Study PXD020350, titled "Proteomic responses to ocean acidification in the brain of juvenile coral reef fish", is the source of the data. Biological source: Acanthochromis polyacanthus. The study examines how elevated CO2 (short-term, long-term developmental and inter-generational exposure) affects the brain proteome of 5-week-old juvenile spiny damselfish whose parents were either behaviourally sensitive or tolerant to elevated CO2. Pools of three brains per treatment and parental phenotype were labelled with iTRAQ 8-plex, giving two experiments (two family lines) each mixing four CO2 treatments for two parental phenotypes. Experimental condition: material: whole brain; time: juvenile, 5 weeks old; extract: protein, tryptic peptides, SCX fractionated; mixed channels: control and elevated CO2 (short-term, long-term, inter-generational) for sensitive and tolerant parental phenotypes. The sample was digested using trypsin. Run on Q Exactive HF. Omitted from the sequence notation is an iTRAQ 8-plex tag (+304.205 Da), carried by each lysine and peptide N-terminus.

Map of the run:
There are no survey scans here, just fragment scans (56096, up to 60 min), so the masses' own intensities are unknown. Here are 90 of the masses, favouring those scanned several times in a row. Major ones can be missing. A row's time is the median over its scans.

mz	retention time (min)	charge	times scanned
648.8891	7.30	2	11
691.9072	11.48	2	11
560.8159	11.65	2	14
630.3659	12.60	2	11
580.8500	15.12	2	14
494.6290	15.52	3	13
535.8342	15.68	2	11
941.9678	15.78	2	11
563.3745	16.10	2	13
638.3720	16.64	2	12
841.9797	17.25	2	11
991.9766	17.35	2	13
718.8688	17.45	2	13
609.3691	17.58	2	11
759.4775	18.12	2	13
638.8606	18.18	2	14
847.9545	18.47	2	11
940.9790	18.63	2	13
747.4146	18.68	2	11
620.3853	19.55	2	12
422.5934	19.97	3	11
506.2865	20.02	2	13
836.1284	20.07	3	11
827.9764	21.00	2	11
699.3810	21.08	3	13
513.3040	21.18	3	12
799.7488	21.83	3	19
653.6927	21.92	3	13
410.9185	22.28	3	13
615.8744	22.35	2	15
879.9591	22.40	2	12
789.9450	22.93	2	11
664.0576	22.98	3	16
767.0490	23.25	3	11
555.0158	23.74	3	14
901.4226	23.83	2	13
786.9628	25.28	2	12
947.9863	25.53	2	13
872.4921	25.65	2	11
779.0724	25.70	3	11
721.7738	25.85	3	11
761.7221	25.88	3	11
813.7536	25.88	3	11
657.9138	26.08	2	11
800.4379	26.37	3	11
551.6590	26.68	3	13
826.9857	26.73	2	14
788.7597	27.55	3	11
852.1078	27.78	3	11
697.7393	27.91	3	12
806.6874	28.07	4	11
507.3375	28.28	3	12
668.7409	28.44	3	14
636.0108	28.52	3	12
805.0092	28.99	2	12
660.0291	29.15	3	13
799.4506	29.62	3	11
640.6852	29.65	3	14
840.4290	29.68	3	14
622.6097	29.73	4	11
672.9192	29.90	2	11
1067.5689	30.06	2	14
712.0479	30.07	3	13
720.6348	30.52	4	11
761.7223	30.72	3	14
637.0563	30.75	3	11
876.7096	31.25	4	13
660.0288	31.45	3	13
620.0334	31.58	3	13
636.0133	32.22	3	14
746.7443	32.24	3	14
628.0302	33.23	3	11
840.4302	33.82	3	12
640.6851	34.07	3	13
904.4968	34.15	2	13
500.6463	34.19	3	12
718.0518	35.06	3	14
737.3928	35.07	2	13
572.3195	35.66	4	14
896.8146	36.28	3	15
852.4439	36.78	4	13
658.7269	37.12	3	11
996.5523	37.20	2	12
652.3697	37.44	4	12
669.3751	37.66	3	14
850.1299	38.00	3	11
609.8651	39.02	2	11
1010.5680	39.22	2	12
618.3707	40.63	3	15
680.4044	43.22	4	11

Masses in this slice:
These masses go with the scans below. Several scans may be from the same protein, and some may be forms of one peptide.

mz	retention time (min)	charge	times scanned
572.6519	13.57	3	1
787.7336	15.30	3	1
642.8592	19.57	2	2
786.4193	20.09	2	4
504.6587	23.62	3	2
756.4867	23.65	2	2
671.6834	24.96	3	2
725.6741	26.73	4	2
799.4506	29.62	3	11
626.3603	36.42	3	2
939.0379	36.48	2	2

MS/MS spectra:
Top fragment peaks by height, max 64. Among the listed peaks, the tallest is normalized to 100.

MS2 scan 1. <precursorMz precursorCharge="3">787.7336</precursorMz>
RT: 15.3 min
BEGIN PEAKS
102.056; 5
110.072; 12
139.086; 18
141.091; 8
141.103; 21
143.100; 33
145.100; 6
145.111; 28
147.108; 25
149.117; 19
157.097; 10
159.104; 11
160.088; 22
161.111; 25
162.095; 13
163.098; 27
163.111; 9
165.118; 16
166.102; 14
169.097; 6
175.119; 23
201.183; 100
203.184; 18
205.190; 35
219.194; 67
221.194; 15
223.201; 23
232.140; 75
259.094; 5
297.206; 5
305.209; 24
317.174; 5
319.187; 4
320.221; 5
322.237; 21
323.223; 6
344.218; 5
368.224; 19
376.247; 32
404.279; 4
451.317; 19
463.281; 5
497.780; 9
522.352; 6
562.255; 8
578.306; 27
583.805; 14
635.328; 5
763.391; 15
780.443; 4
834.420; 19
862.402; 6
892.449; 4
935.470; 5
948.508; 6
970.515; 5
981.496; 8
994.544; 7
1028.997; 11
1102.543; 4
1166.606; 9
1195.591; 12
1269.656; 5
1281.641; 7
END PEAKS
Proposed peptide: ASDGQAFVDGDKSQDGR [high]
From: Neural cell adhesion molecule 2 (A0A3Q1GVB5)
Interpreted peaks:
mz,ion
175.119,y1+
232.140,y2+
562.255,y5+
994.544,y6+
497.780,y6++
1166.606,y8+
583.805,y8++
1281.641,y9+
892.449,y14++
376.247,b1+
463.281,b2+
578.306,b3+
635.328,b4+
763.391,b5+
834.420,b6+
981.496,b7+
1195.591,b9+
935.470,b13-NH3++

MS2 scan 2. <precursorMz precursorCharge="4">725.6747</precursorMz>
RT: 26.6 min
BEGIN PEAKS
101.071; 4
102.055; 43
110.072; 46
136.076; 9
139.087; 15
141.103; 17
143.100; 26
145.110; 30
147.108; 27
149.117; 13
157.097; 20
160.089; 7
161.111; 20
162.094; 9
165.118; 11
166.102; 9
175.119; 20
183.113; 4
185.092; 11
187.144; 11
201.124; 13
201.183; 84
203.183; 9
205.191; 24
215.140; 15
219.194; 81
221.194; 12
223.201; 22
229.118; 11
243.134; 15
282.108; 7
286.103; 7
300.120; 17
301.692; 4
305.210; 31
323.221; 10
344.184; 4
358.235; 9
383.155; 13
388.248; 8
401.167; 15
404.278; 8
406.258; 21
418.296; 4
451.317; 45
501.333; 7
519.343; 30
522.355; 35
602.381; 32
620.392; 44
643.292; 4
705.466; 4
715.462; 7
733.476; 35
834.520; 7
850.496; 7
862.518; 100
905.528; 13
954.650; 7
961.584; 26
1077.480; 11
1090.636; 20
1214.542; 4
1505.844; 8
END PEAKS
Proposed peptide: TITLEVEPSDTIENVKAK [high]
From: Ubiquitin-ribosomal protein eS31 fusion protein (A0A3Q1GPY6)
Interpreted peaks:
mz,ion
451.317,y1+
522.355,y2+
954.650,y3+
905.528,y11++
406.258,b1+
519.343,b2+
620.392,b3+
733.476,b4+
862.518,b5+
961.584,b6+
1090.636,b7+
501.333,b2-H2O+
602.381,b3-H2O+
715.462,b4-H2O+
834.520,a5+
282.108,internal PSD-H2O
300.120,internal PSD
401.167,internal PSDT
643.292,internal PSDTIE
102.055,Imm-E
305.210,intact tag

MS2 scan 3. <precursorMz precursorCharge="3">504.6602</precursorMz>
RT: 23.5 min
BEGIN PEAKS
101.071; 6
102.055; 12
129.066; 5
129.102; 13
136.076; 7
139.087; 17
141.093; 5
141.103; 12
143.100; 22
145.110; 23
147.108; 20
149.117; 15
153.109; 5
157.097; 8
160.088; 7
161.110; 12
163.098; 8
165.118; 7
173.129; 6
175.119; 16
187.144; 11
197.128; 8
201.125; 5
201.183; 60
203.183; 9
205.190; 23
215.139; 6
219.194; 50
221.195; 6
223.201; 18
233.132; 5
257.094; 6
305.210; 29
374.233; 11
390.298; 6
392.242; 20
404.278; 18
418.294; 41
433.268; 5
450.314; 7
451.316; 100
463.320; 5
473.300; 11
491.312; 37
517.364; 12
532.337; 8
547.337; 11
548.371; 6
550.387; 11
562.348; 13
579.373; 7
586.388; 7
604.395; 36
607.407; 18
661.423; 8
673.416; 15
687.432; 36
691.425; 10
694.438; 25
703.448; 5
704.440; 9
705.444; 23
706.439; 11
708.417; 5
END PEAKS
Proposed peptide: SVLTISGVK [high]
From: Neural cell adhesion molecule 2 (A0A3Q1GVB5)
Interpreted peaks:
mz,ion
451.316,y1+
550.387,y2+
607.407,y3+
694.438,y4+
392.242,b1+
491.312,b2+
604.395,b3+
705.444,b4+
473.300,b2-H2O+
586.388,b3-H2O+
687.432,b4-H2O+
463.320,a2+
305.210,intact tag

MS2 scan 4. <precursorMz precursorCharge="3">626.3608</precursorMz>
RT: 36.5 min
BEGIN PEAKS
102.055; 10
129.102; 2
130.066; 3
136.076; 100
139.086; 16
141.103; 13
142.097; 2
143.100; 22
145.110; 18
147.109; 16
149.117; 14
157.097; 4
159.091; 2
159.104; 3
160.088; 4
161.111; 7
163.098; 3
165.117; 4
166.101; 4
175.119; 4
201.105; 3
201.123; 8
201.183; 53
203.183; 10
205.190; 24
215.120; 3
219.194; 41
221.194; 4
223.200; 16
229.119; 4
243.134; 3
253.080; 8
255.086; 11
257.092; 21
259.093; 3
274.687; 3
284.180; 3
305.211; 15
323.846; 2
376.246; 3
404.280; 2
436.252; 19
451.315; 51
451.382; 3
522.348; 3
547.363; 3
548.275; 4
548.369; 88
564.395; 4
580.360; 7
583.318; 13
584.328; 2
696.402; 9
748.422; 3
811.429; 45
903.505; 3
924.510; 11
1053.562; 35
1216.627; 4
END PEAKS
Proposed peptide: MFLDIEYIPK [high]
From: Neural cell adhesion molecule 2 (A0A3Q1GVB5)
Interpreted peaks:
mz,ion
451.315,y1+
548.369,y2+
274.687,y2++
436.252,b1+
583.318,b2+
696.402,b3+
811.429,b4+
924.510,b5+
1053.562,b6+
1216.627,b7+
201.123,internal LD-CO
229.119,internal LD
243.134,internal IE
102.055,Imm-E
136.076,Imm-Y
305.211,intact tag

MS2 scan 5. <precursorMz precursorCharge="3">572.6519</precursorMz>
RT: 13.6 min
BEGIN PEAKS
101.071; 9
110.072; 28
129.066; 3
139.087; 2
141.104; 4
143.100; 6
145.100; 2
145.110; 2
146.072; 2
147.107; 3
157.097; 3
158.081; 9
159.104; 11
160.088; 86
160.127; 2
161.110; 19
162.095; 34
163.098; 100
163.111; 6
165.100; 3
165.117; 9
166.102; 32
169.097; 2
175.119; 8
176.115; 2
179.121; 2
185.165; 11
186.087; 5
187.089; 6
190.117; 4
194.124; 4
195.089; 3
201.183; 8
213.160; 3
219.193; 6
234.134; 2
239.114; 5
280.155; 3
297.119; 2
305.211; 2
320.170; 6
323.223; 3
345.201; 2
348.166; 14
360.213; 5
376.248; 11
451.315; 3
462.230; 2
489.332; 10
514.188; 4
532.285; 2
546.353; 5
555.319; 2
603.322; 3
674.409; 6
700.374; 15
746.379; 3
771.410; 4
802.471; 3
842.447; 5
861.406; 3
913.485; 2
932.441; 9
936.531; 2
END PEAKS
Proposed peptide: no confident match

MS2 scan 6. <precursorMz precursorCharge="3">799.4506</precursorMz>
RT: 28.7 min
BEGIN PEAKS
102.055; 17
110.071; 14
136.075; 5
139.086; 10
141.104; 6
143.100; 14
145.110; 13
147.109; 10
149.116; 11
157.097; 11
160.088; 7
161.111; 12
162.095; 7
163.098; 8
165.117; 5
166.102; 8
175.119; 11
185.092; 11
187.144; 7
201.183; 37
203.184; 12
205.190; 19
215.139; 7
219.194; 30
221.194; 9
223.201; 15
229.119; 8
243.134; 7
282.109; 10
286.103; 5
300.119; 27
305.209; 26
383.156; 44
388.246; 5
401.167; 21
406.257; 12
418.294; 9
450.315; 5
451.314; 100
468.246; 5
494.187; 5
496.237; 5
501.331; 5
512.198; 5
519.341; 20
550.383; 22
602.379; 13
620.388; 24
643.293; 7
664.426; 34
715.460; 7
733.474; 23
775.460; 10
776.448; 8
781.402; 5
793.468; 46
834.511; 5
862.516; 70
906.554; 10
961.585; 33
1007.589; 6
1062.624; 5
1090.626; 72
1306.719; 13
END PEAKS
Compared with scan 2, this peptide measures about 503.34 Da lighter. Recurring here: scan 2's b1+, b2+, b3+, b4+, b5+, b6+, b7+ and y1+.
Proposed peptide: TITLEVEPSDTIENVK [high]
From: Ubiquitin-ribosomal protein eS31 fusion protein (A0A3Q1GPY6)
Interpreted peaks:
mz,ion
451.314,y1+
550.383,y2+
664.426,y3+
793.468,y4+
906.554,y5+
1007.589,y6+
1306.719,y9+
406.257,b1+
519.341,b2+
620.388,b3+
733.474,b4+
862.516,b5+
961.585,b6+
1090.626,b7+
775.460,y4-H2O+
776.448,y4-NH3+
501.331,b2-H2O+
602.379,b3-H2O+
715.460,b4-H2O+
1062.624,a7+
157.097,internal PS-CO
185.092,internal PS
187.144,internal IT-CO
215.139,internal IT
229.119,internal EV
243.134,internal LE
282.109,internal PSD-H2O
300.119,internal PSD
401.167,internal PSDT
643.293,internal PSDTIE
102.055,Imm-E
305.209,intact tag

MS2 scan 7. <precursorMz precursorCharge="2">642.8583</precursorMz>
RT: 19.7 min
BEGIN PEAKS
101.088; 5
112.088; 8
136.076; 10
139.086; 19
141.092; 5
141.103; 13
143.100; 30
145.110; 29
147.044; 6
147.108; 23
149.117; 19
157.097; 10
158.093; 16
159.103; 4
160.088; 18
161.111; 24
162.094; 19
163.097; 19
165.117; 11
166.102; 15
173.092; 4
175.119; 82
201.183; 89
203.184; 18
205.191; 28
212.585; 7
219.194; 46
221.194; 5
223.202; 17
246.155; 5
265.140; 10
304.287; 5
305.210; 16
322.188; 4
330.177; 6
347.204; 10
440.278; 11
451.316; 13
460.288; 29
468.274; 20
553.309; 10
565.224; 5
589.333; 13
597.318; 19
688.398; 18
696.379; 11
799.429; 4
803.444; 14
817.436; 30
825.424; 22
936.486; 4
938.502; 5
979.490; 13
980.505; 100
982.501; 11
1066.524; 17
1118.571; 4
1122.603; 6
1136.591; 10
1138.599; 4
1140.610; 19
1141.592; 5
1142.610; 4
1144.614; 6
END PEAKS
Proposed peptide: YEVEITAR [high]
From: Neural cell adhesion molecule 2 (A0A3Q1GVB5)
Interpreted peaks:
mz,ion
175.119,y1+
246.155,y2+
347.204,y3+
460.288,y4+
589.333,y5+
688.398,y6+
817.436,y7+
468.274,b1+
597.318,b2+
696.379,b3+
825.424,b4+
938.502,b5+
158.093,y1-NH3+
330.177,y3-NH3+
799.429,y7-H2O+
440.278,a1+
112.088,Imm-R-NH3
136.076,Imm-Y
305.210,intact tag

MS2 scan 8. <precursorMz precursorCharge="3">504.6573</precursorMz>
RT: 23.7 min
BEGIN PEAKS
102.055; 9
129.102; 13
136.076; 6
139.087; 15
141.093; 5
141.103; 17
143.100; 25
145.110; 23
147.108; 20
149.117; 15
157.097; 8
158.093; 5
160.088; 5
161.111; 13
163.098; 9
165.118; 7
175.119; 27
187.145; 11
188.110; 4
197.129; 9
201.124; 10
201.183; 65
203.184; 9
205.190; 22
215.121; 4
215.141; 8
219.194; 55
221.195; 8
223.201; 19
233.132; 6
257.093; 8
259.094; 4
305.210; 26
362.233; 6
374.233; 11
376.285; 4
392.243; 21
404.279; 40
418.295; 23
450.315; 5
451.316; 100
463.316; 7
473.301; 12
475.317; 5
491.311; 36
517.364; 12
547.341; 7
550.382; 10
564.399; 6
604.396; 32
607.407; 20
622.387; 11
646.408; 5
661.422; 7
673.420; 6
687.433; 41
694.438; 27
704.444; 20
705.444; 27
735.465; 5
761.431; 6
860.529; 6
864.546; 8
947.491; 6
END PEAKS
The same precursor as scan 3 and at about the same time. Shared peaks include scan 3's b1+, b2+, b3+, b4+, y1+, y2+, y3+ and y4+.
Proposed peptide: SVLTISGVK [high]
From: Neural cell adhesion molecule 2 (A0A3Q1GVB5)
Interpreted peaks:
mz,ion
451.316,y1+
550.382,y2+
607.407,y3+
694.438,y4+
392.243,b1+
491.311,b2+
604.396,b3+
705.444,b4+
473.301,b2-H2O+
687.433,b4-H2O+
463.316,a2+
305.210,intact tag

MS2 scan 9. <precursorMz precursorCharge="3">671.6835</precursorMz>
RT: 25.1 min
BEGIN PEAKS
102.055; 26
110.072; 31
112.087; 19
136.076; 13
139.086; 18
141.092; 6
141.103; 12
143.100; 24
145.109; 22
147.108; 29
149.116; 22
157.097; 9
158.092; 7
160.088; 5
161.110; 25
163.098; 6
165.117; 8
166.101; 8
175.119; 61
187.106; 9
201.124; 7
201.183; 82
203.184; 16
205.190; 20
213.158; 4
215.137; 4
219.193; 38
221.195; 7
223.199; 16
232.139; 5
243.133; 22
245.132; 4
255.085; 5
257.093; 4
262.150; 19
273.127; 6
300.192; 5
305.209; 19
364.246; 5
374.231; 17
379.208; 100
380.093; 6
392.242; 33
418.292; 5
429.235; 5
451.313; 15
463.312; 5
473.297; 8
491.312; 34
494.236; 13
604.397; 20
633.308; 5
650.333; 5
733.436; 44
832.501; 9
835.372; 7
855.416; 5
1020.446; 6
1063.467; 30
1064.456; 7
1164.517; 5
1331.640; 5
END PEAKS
Proposed peptide: SVLEVTPMSDRDFGR [high]
From: Neural cell adhesion molecule 2 (A0A3Q1GVB5)
Interpreted peaks:
mz,ion
175.119,y1+
232.139,y2+
379.208,y3+
494.236,y4+
650.333,y5+
392.242,b1+
491.312,b2+
604.397,b3+
733.436,b4+
832.501,b5+
158.092,y1-NH3+
633.308,y5-NH3+
835.372,y7-NH3+
1063.467,y9-NH3+
1164.517,y10-NH3+
473.297,b2-H2O+
364.246,a1+
463.312,a2+
102.055,Imm-E
112.087,Imm-R-NH3
305.209,intact tag

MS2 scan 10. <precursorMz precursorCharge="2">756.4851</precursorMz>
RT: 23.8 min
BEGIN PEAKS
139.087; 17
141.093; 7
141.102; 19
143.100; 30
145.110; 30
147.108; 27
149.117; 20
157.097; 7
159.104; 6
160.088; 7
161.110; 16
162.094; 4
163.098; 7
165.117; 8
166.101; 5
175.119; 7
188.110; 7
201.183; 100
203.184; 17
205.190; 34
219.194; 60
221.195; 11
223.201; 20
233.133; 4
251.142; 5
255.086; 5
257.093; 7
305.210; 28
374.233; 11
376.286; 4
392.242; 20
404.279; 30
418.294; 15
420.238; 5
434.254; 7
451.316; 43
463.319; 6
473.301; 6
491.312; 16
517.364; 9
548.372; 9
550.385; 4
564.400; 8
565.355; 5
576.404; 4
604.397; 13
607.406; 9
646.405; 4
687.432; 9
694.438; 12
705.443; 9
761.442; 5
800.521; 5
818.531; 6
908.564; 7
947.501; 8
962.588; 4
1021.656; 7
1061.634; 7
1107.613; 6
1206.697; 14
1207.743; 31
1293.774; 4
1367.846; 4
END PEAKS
The same neutral mass as scan 3, in a different charge state and at about the same time. Recurring here: that scan's b1+, b2+, b3+, b4+, y1+, y2+, y3+ and y4+.
Proposed peptide: SVLTISGVK [high]
From: Neural cell adhesion molecule 2 (A0A3Q1GVB5)
Interpreted peaks:
mz,ion
451.316,y1+
550.385,y2+
607.406,y3+
694.438,y4+
908.564,y6+
1021.656,y7+
392.242,b1+
491.312,b2+
604.397,b3+
705.443,b4+
818.531,b5+
962.588,b7+
1061.634,b8+
473.301,b2-H2O+
687.432,b4-H2O+
800.521,b5-H2O+
463.319,a2+
576.404,a3+
305.210,intact tag

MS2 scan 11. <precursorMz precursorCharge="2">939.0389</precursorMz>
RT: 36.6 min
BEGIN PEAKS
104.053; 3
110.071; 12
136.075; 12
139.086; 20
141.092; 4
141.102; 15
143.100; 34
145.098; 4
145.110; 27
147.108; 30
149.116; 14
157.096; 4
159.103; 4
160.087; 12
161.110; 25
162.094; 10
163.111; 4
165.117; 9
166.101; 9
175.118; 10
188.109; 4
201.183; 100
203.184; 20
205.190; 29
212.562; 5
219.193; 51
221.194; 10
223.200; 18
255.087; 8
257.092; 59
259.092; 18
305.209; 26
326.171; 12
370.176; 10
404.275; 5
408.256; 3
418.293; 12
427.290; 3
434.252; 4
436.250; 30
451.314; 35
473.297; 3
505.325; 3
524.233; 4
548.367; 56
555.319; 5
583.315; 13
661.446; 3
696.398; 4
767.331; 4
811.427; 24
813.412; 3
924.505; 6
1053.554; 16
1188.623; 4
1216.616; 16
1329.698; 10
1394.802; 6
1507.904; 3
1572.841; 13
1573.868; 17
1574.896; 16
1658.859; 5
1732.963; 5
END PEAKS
The same neutral mass as scan 4, at another charge and at about the same time. Recurring here: that scan's b2+, b3+, b4+, b5+, b6+, b7+, y1+ and y2+.
Proposed peptide: MFLDIEYIPK [high]
From: Neural cell adhesion molecule 2 (A0A3Q1GVB5)
Interpreted peaks:
mz,ion
451.314,y1+
548.367,y2+
661.446,y3+
436.250,b1+
583.315,b2+
696.398,b3+
811.427,b4+
924.505,b5+
1053.554,b6+
1216.616,b7+
1329.698,b8+
408.256,a1+
555.319,a2+
1188.623,a7+
104.053,Imm-M
136.075,Imm-Y
305.209,intact tag

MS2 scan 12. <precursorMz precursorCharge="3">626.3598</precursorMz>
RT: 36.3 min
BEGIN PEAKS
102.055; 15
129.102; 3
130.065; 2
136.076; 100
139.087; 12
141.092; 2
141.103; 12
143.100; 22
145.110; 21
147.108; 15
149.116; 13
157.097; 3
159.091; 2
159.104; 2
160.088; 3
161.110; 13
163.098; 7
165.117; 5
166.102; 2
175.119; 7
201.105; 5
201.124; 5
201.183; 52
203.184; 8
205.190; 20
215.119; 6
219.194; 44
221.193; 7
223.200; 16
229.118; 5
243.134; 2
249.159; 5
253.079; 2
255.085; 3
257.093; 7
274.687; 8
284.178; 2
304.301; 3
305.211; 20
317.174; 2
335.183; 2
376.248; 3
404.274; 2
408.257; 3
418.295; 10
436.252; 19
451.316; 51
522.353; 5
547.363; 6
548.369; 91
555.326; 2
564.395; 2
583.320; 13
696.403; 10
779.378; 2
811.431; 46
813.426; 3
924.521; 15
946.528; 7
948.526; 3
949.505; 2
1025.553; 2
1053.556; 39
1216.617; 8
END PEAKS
Same precursor as scan 4 and at about the same time. Shared peaks include that scan's b3+, b4+, b5+, b6+, b7+, y1+, y2+ and y2++.
Proposed peptide: MFLDIEYIPK [high]
From: Neural cell adhesion molecule 2 (A0A3Q1GVB5)
Interpreted peaks:
mz,ion
451.316,y1+
548.369,y2+
274.687,y2++
436.252,b1+
583.320,b2+
696.403,b3+
811.431,b4+
924.521,b5+
1053.556,b6+
1216.617,b7+
408.257,a1+
555.326,a2+
201.124,internal LD-CO
229.118,internal LD
243.134,internal IE
102.055,Imm-E
136.076,Imm-Y
305.211,intact tag

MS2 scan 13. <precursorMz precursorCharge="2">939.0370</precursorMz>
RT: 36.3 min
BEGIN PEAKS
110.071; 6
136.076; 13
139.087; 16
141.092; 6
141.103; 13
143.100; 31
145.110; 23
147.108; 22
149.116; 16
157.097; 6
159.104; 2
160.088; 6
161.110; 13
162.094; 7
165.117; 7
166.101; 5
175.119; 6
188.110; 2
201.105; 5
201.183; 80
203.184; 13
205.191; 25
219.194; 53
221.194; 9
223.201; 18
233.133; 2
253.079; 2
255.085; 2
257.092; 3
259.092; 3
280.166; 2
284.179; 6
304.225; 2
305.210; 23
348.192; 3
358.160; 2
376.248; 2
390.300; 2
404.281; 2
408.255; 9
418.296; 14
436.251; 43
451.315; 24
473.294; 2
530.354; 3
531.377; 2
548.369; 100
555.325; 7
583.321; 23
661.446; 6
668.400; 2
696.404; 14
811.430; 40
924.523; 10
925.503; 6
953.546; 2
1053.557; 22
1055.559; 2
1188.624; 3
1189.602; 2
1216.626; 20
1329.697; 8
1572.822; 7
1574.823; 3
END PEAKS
Same neutral mass as scan 4, at another charge and at about the same time. Recurring here: that scan's b2+, b3+, b4+, b5+, b6+, b7+, y1+ and y2+.
Proposed peptide: MFLDIEYIPK [high]
From: Neural cell adhesion molecule 2 (A0A3Q1GVB5)
Interpreted peaks:
mz,ion
451.315,y1+
548.369,y2+
661.446,y3+
953.546,y5+
436.251,b1+
583.321,b2+
696.404,b3+
811.430,b4+
924.523,b5+
1053.557,b6+
1216.626,b7+
1329.697,b8+
408.255,a1+
555.325,a2+
668.400,a3+
1188.624,a7+
358.160,internal DIE
136.076,Imm-Y
305.210,intact tag

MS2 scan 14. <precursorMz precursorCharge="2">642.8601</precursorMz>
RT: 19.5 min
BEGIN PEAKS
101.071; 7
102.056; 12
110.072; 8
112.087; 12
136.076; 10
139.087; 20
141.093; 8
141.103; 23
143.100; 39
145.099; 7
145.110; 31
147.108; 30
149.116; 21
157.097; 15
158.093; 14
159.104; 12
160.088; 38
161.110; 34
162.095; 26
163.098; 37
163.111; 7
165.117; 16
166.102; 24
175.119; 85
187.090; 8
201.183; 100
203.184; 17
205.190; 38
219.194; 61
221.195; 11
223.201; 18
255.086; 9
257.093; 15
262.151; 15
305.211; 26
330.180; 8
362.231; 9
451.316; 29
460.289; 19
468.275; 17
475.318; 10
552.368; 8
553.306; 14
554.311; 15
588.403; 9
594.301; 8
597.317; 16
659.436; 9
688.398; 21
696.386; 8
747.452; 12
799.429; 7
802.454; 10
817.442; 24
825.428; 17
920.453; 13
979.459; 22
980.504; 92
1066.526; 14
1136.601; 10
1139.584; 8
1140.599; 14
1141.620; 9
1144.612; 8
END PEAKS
The same precursor as scan 7 and at about the same time. Shared peaks include that scan's b1+, b2+, b3+, b4+, y1+, y4+, y6+ and y7+.
Proposed peptide: YEVEITAR [high]
From: Neural cell adhesion molecule 2 (A0A3Q1GVB5)
Interpreted peaks:
mz,ion
175.119,y1+
460.289,y4+
688.398,y6+
817.442,y7+
468.275,b1+
597.317,b2+
696.386,b3+
825.428,b4+
158.093,y1-NH3+
330.180,y3-NH3+
799.429,y7-H2O+
102.056,Imm-E
112.087,Imm-R-NH3
136.076,Imm-Y
305.211,intact tag

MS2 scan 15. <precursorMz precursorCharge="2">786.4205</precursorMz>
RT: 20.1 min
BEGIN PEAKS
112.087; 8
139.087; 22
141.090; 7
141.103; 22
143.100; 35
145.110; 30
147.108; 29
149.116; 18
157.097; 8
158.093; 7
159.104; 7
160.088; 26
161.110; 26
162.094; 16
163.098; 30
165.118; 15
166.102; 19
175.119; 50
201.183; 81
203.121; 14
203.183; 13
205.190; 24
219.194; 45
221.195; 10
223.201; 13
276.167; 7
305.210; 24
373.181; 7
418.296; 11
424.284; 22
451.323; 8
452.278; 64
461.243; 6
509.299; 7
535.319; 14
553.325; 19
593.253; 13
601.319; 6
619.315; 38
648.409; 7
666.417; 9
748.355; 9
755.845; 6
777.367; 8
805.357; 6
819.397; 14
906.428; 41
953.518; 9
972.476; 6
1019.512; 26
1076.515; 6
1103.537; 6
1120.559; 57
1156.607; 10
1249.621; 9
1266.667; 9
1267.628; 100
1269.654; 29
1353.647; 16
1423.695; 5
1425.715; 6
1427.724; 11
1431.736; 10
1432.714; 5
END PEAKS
Proposed peptide: FTISAEGTANTR [high]
From: Neural cell adhesion molecule 2 (A0A3Q1GVB5)
Interpreted peaks:
mz,ion
175.119,y1+
276.167,y2+
461.243,y4+
619.315,y6+
748.355,y7+
819.397,y8+
906.428,y9+
1019.512,y10+
1120.559,y11+
452.278,b1+
553.325,b2+
666.417,b3+
953.518,b6+
158.093,y1-NH3+
373.181,y3-NH3+
1103.537,y11-NH3+
535.319,b2-H2O+
648.409,b3-H2O+
424.284,a1+
112.087,Imm-R-NH3
305.210,intact tag

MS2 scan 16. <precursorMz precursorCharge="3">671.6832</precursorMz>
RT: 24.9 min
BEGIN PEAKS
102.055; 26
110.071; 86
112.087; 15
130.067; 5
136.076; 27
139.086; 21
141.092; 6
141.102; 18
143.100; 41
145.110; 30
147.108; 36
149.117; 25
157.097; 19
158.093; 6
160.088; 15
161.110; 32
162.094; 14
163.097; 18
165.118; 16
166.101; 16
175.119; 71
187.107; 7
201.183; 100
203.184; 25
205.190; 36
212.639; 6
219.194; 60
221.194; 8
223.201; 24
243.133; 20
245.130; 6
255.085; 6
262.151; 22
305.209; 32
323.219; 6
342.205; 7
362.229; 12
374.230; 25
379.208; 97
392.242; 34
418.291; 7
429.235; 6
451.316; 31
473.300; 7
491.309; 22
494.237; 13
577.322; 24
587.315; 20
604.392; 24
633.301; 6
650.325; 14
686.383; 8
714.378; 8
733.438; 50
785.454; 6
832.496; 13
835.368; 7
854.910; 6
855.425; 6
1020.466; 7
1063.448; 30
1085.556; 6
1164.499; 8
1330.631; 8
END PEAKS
The same precursor as scan 9 and at about the same time. Shared peaks include that scan's b2+, b3+, b4+, b5+, y1+, y3+, y4+ and y5+.
Proposed peptide: SVLEVTPMSDRDFGR [high]
From: Neural cell adhesion molecule 2 (A0A3Q1GVB5)
Interpreted peaks:
mz,ion
175.119,y1+
379.208,y3+
494.237,y4+
650.325,y5+
392.242,b1+
491.309,b2+
604.392,b3+
733.438,b4+
832.496,b5+
158.093,y1-NH3+
633.301,y5-NH3+
835.368,y7-NH3+
1063.448,y9-NH3+
1164.499,y10-NH3+
473.300,b2-H2O+
102.055,Imm-E
112.087,Imm-R-NH3
305.209,intact tag

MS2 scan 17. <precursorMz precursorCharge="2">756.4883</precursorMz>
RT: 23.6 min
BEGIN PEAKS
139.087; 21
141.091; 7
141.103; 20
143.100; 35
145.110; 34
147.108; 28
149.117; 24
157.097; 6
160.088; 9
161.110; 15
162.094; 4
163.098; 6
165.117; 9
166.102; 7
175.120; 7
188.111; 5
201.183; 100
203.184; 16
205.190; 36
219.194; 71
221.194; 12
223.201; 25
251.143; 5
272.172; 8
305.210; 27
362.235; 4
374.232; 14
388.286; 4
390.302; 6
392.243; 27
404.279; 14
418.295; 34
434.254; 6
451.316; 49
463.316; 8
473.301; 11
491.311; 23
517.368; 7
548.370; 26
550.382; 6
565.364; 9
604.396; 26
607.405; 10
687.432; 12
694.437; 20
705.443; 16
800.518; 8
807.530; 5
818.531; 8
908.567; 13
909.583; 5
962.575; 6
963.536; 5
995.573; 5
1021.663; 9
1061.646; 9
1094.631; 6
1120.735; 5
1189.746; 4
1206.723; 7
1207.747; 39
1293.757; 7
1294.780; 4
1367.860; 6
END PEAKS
The same neutral mass as scan 3, in a different charge state and at about the same time. The peaks in common include that scan's b1+, b2+, b3+, b4+, y1+, y2+, y3+ and y4+.
Proposed peptide: SVLTISGVK [fairly high]
From: Neural cell adhesion molecule 2 (A0A3Q1GVB5)
Interpreted peaks:
mz,ion
451.316,y1+
550.382,y2+
607.405,y3+
694.437,y4+
807.530,y5+
908.567,y6+
1021.663,y7+
1120.735,y8+
392.243,b1+
491.311,b2+
604.396,b3+
705.443,b4+
818.531,b5+
962.575,b7+
1061.646,b8+
473.301,b2-H2O+
687.432,b4-H2O+
800.518,b5-H2O+
463.316,a2+
305.210,intact tag

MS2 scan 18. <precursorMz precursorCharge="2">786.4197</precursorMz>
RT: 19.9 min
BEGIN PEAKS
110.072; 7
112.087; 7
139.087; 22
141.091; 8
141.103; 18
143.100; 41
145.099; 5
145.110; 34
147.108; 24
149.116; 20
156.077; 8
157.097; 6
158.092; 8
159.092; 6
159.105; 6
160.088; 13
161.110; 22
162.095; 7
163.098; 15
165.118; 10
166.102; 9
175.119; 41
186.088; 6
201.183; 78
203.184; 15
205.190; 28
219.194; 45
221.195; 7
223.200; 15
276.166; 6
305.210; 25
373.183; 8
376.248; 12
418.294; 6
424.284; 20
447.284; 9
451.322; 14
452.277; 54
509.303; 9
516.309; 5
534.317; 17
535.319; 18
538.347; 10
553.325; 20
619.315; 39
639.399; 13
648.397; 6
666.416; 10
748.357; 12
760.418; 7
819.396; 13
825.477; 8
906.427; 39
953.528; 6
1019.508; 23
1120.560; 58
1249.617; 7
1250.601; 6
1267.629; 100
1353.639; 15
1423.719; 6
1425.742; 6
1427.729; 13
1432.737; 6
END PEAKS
The same precursor as scan 15 and at about the same time. Shared peaks include that scan's y1+, y2+, y6+, y7+, y8+, y9+, y10+ and y11+.
Proposed peptide: FTISAEGTANTR [high]
From: Neural cell adhesion molecule 2 (A0A3Q1GVB5)
Interpreted peaks:
mz,ion
175.119,y1+
276.166,y2+
619.315,y6+
748.357,y7+
819.396,y8+
906.427,y9+
1019.508,y10+
1120.560,y11+
452.277,b1+
553.325,b2+
666.416,b3+
953.528,b6+
158.092,y1-NH3+
373.183,y3-NH3+
535.319,b2-H2O+
648.397,b3-H2O+
424.284,a1+
112.087,Imm-R-NH3
305.210,intact tag

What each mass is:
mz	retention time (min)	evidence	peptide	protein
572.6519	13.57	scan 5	unlabelled	-
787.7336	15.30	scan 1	ASDGQAFVDGDKSQDGR	Neural cell adhesion molecule 2 (A0A3Q1GVB5)
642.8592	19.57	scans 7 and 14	YEVEITAR	Neural cell adhesion molecule 2 (A0A3Q1GVB5)
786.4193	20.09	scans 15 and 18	FTISAEGTANTR	Neural cell adhesion molecule 2 (A0A3Q1GVB5)
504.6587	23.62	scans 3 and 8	SVLTISGVK	Neural cell adhesion molecule 2 (A0A3Q1GVB5)
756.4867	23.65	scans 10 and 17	SVLTISGVK	Neural cell adhesion molecule 2 (A0A3Q1GVB5)
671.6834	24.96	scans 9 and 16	SVLEVTPMSDRDFGR	Neural cell adhesion molecule 2 (A0A3Q1GVB5)
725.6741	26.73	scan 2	TITLEVEPSDTIENVKAK	Ubiquitin-ribosomal protein eS31 fusion protein (A0A3Q1GPY6)
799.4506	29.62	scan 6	TITLEVEPSDTIENVK	Ubiquitin-ribosomal protein eS31 fusion protein (A0A3Q1GPY6)
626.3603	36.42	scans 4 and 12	MFLDIEYIPK	Neural cell adhesion molecule 2 (A0A3Q1GVB5)
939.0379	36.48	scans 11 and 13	MFLDIEYIPK	Neural cell adhesion molecule 2 (A0A3Q1GVB5)

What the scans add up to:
- Scans 1, 3, 4, 7, 8, 9, 10, 11, 12, 13, 14, 15, 16, 17 and 18: 6 peptides of Neural cell adhesion molecule 2 (A0A3Q1GVB5). These scans cover residues 334-350, 360-368, 390-399, 436-447, 455-469 and 658-665 of its 807 residues.
- Scans 2 and 6: 2 peptides of Ubiquitin-ribosomal protein eS31 fusion protein (A0A3Q1GPY6). These scans cover residues 12-29 of its 156 residues.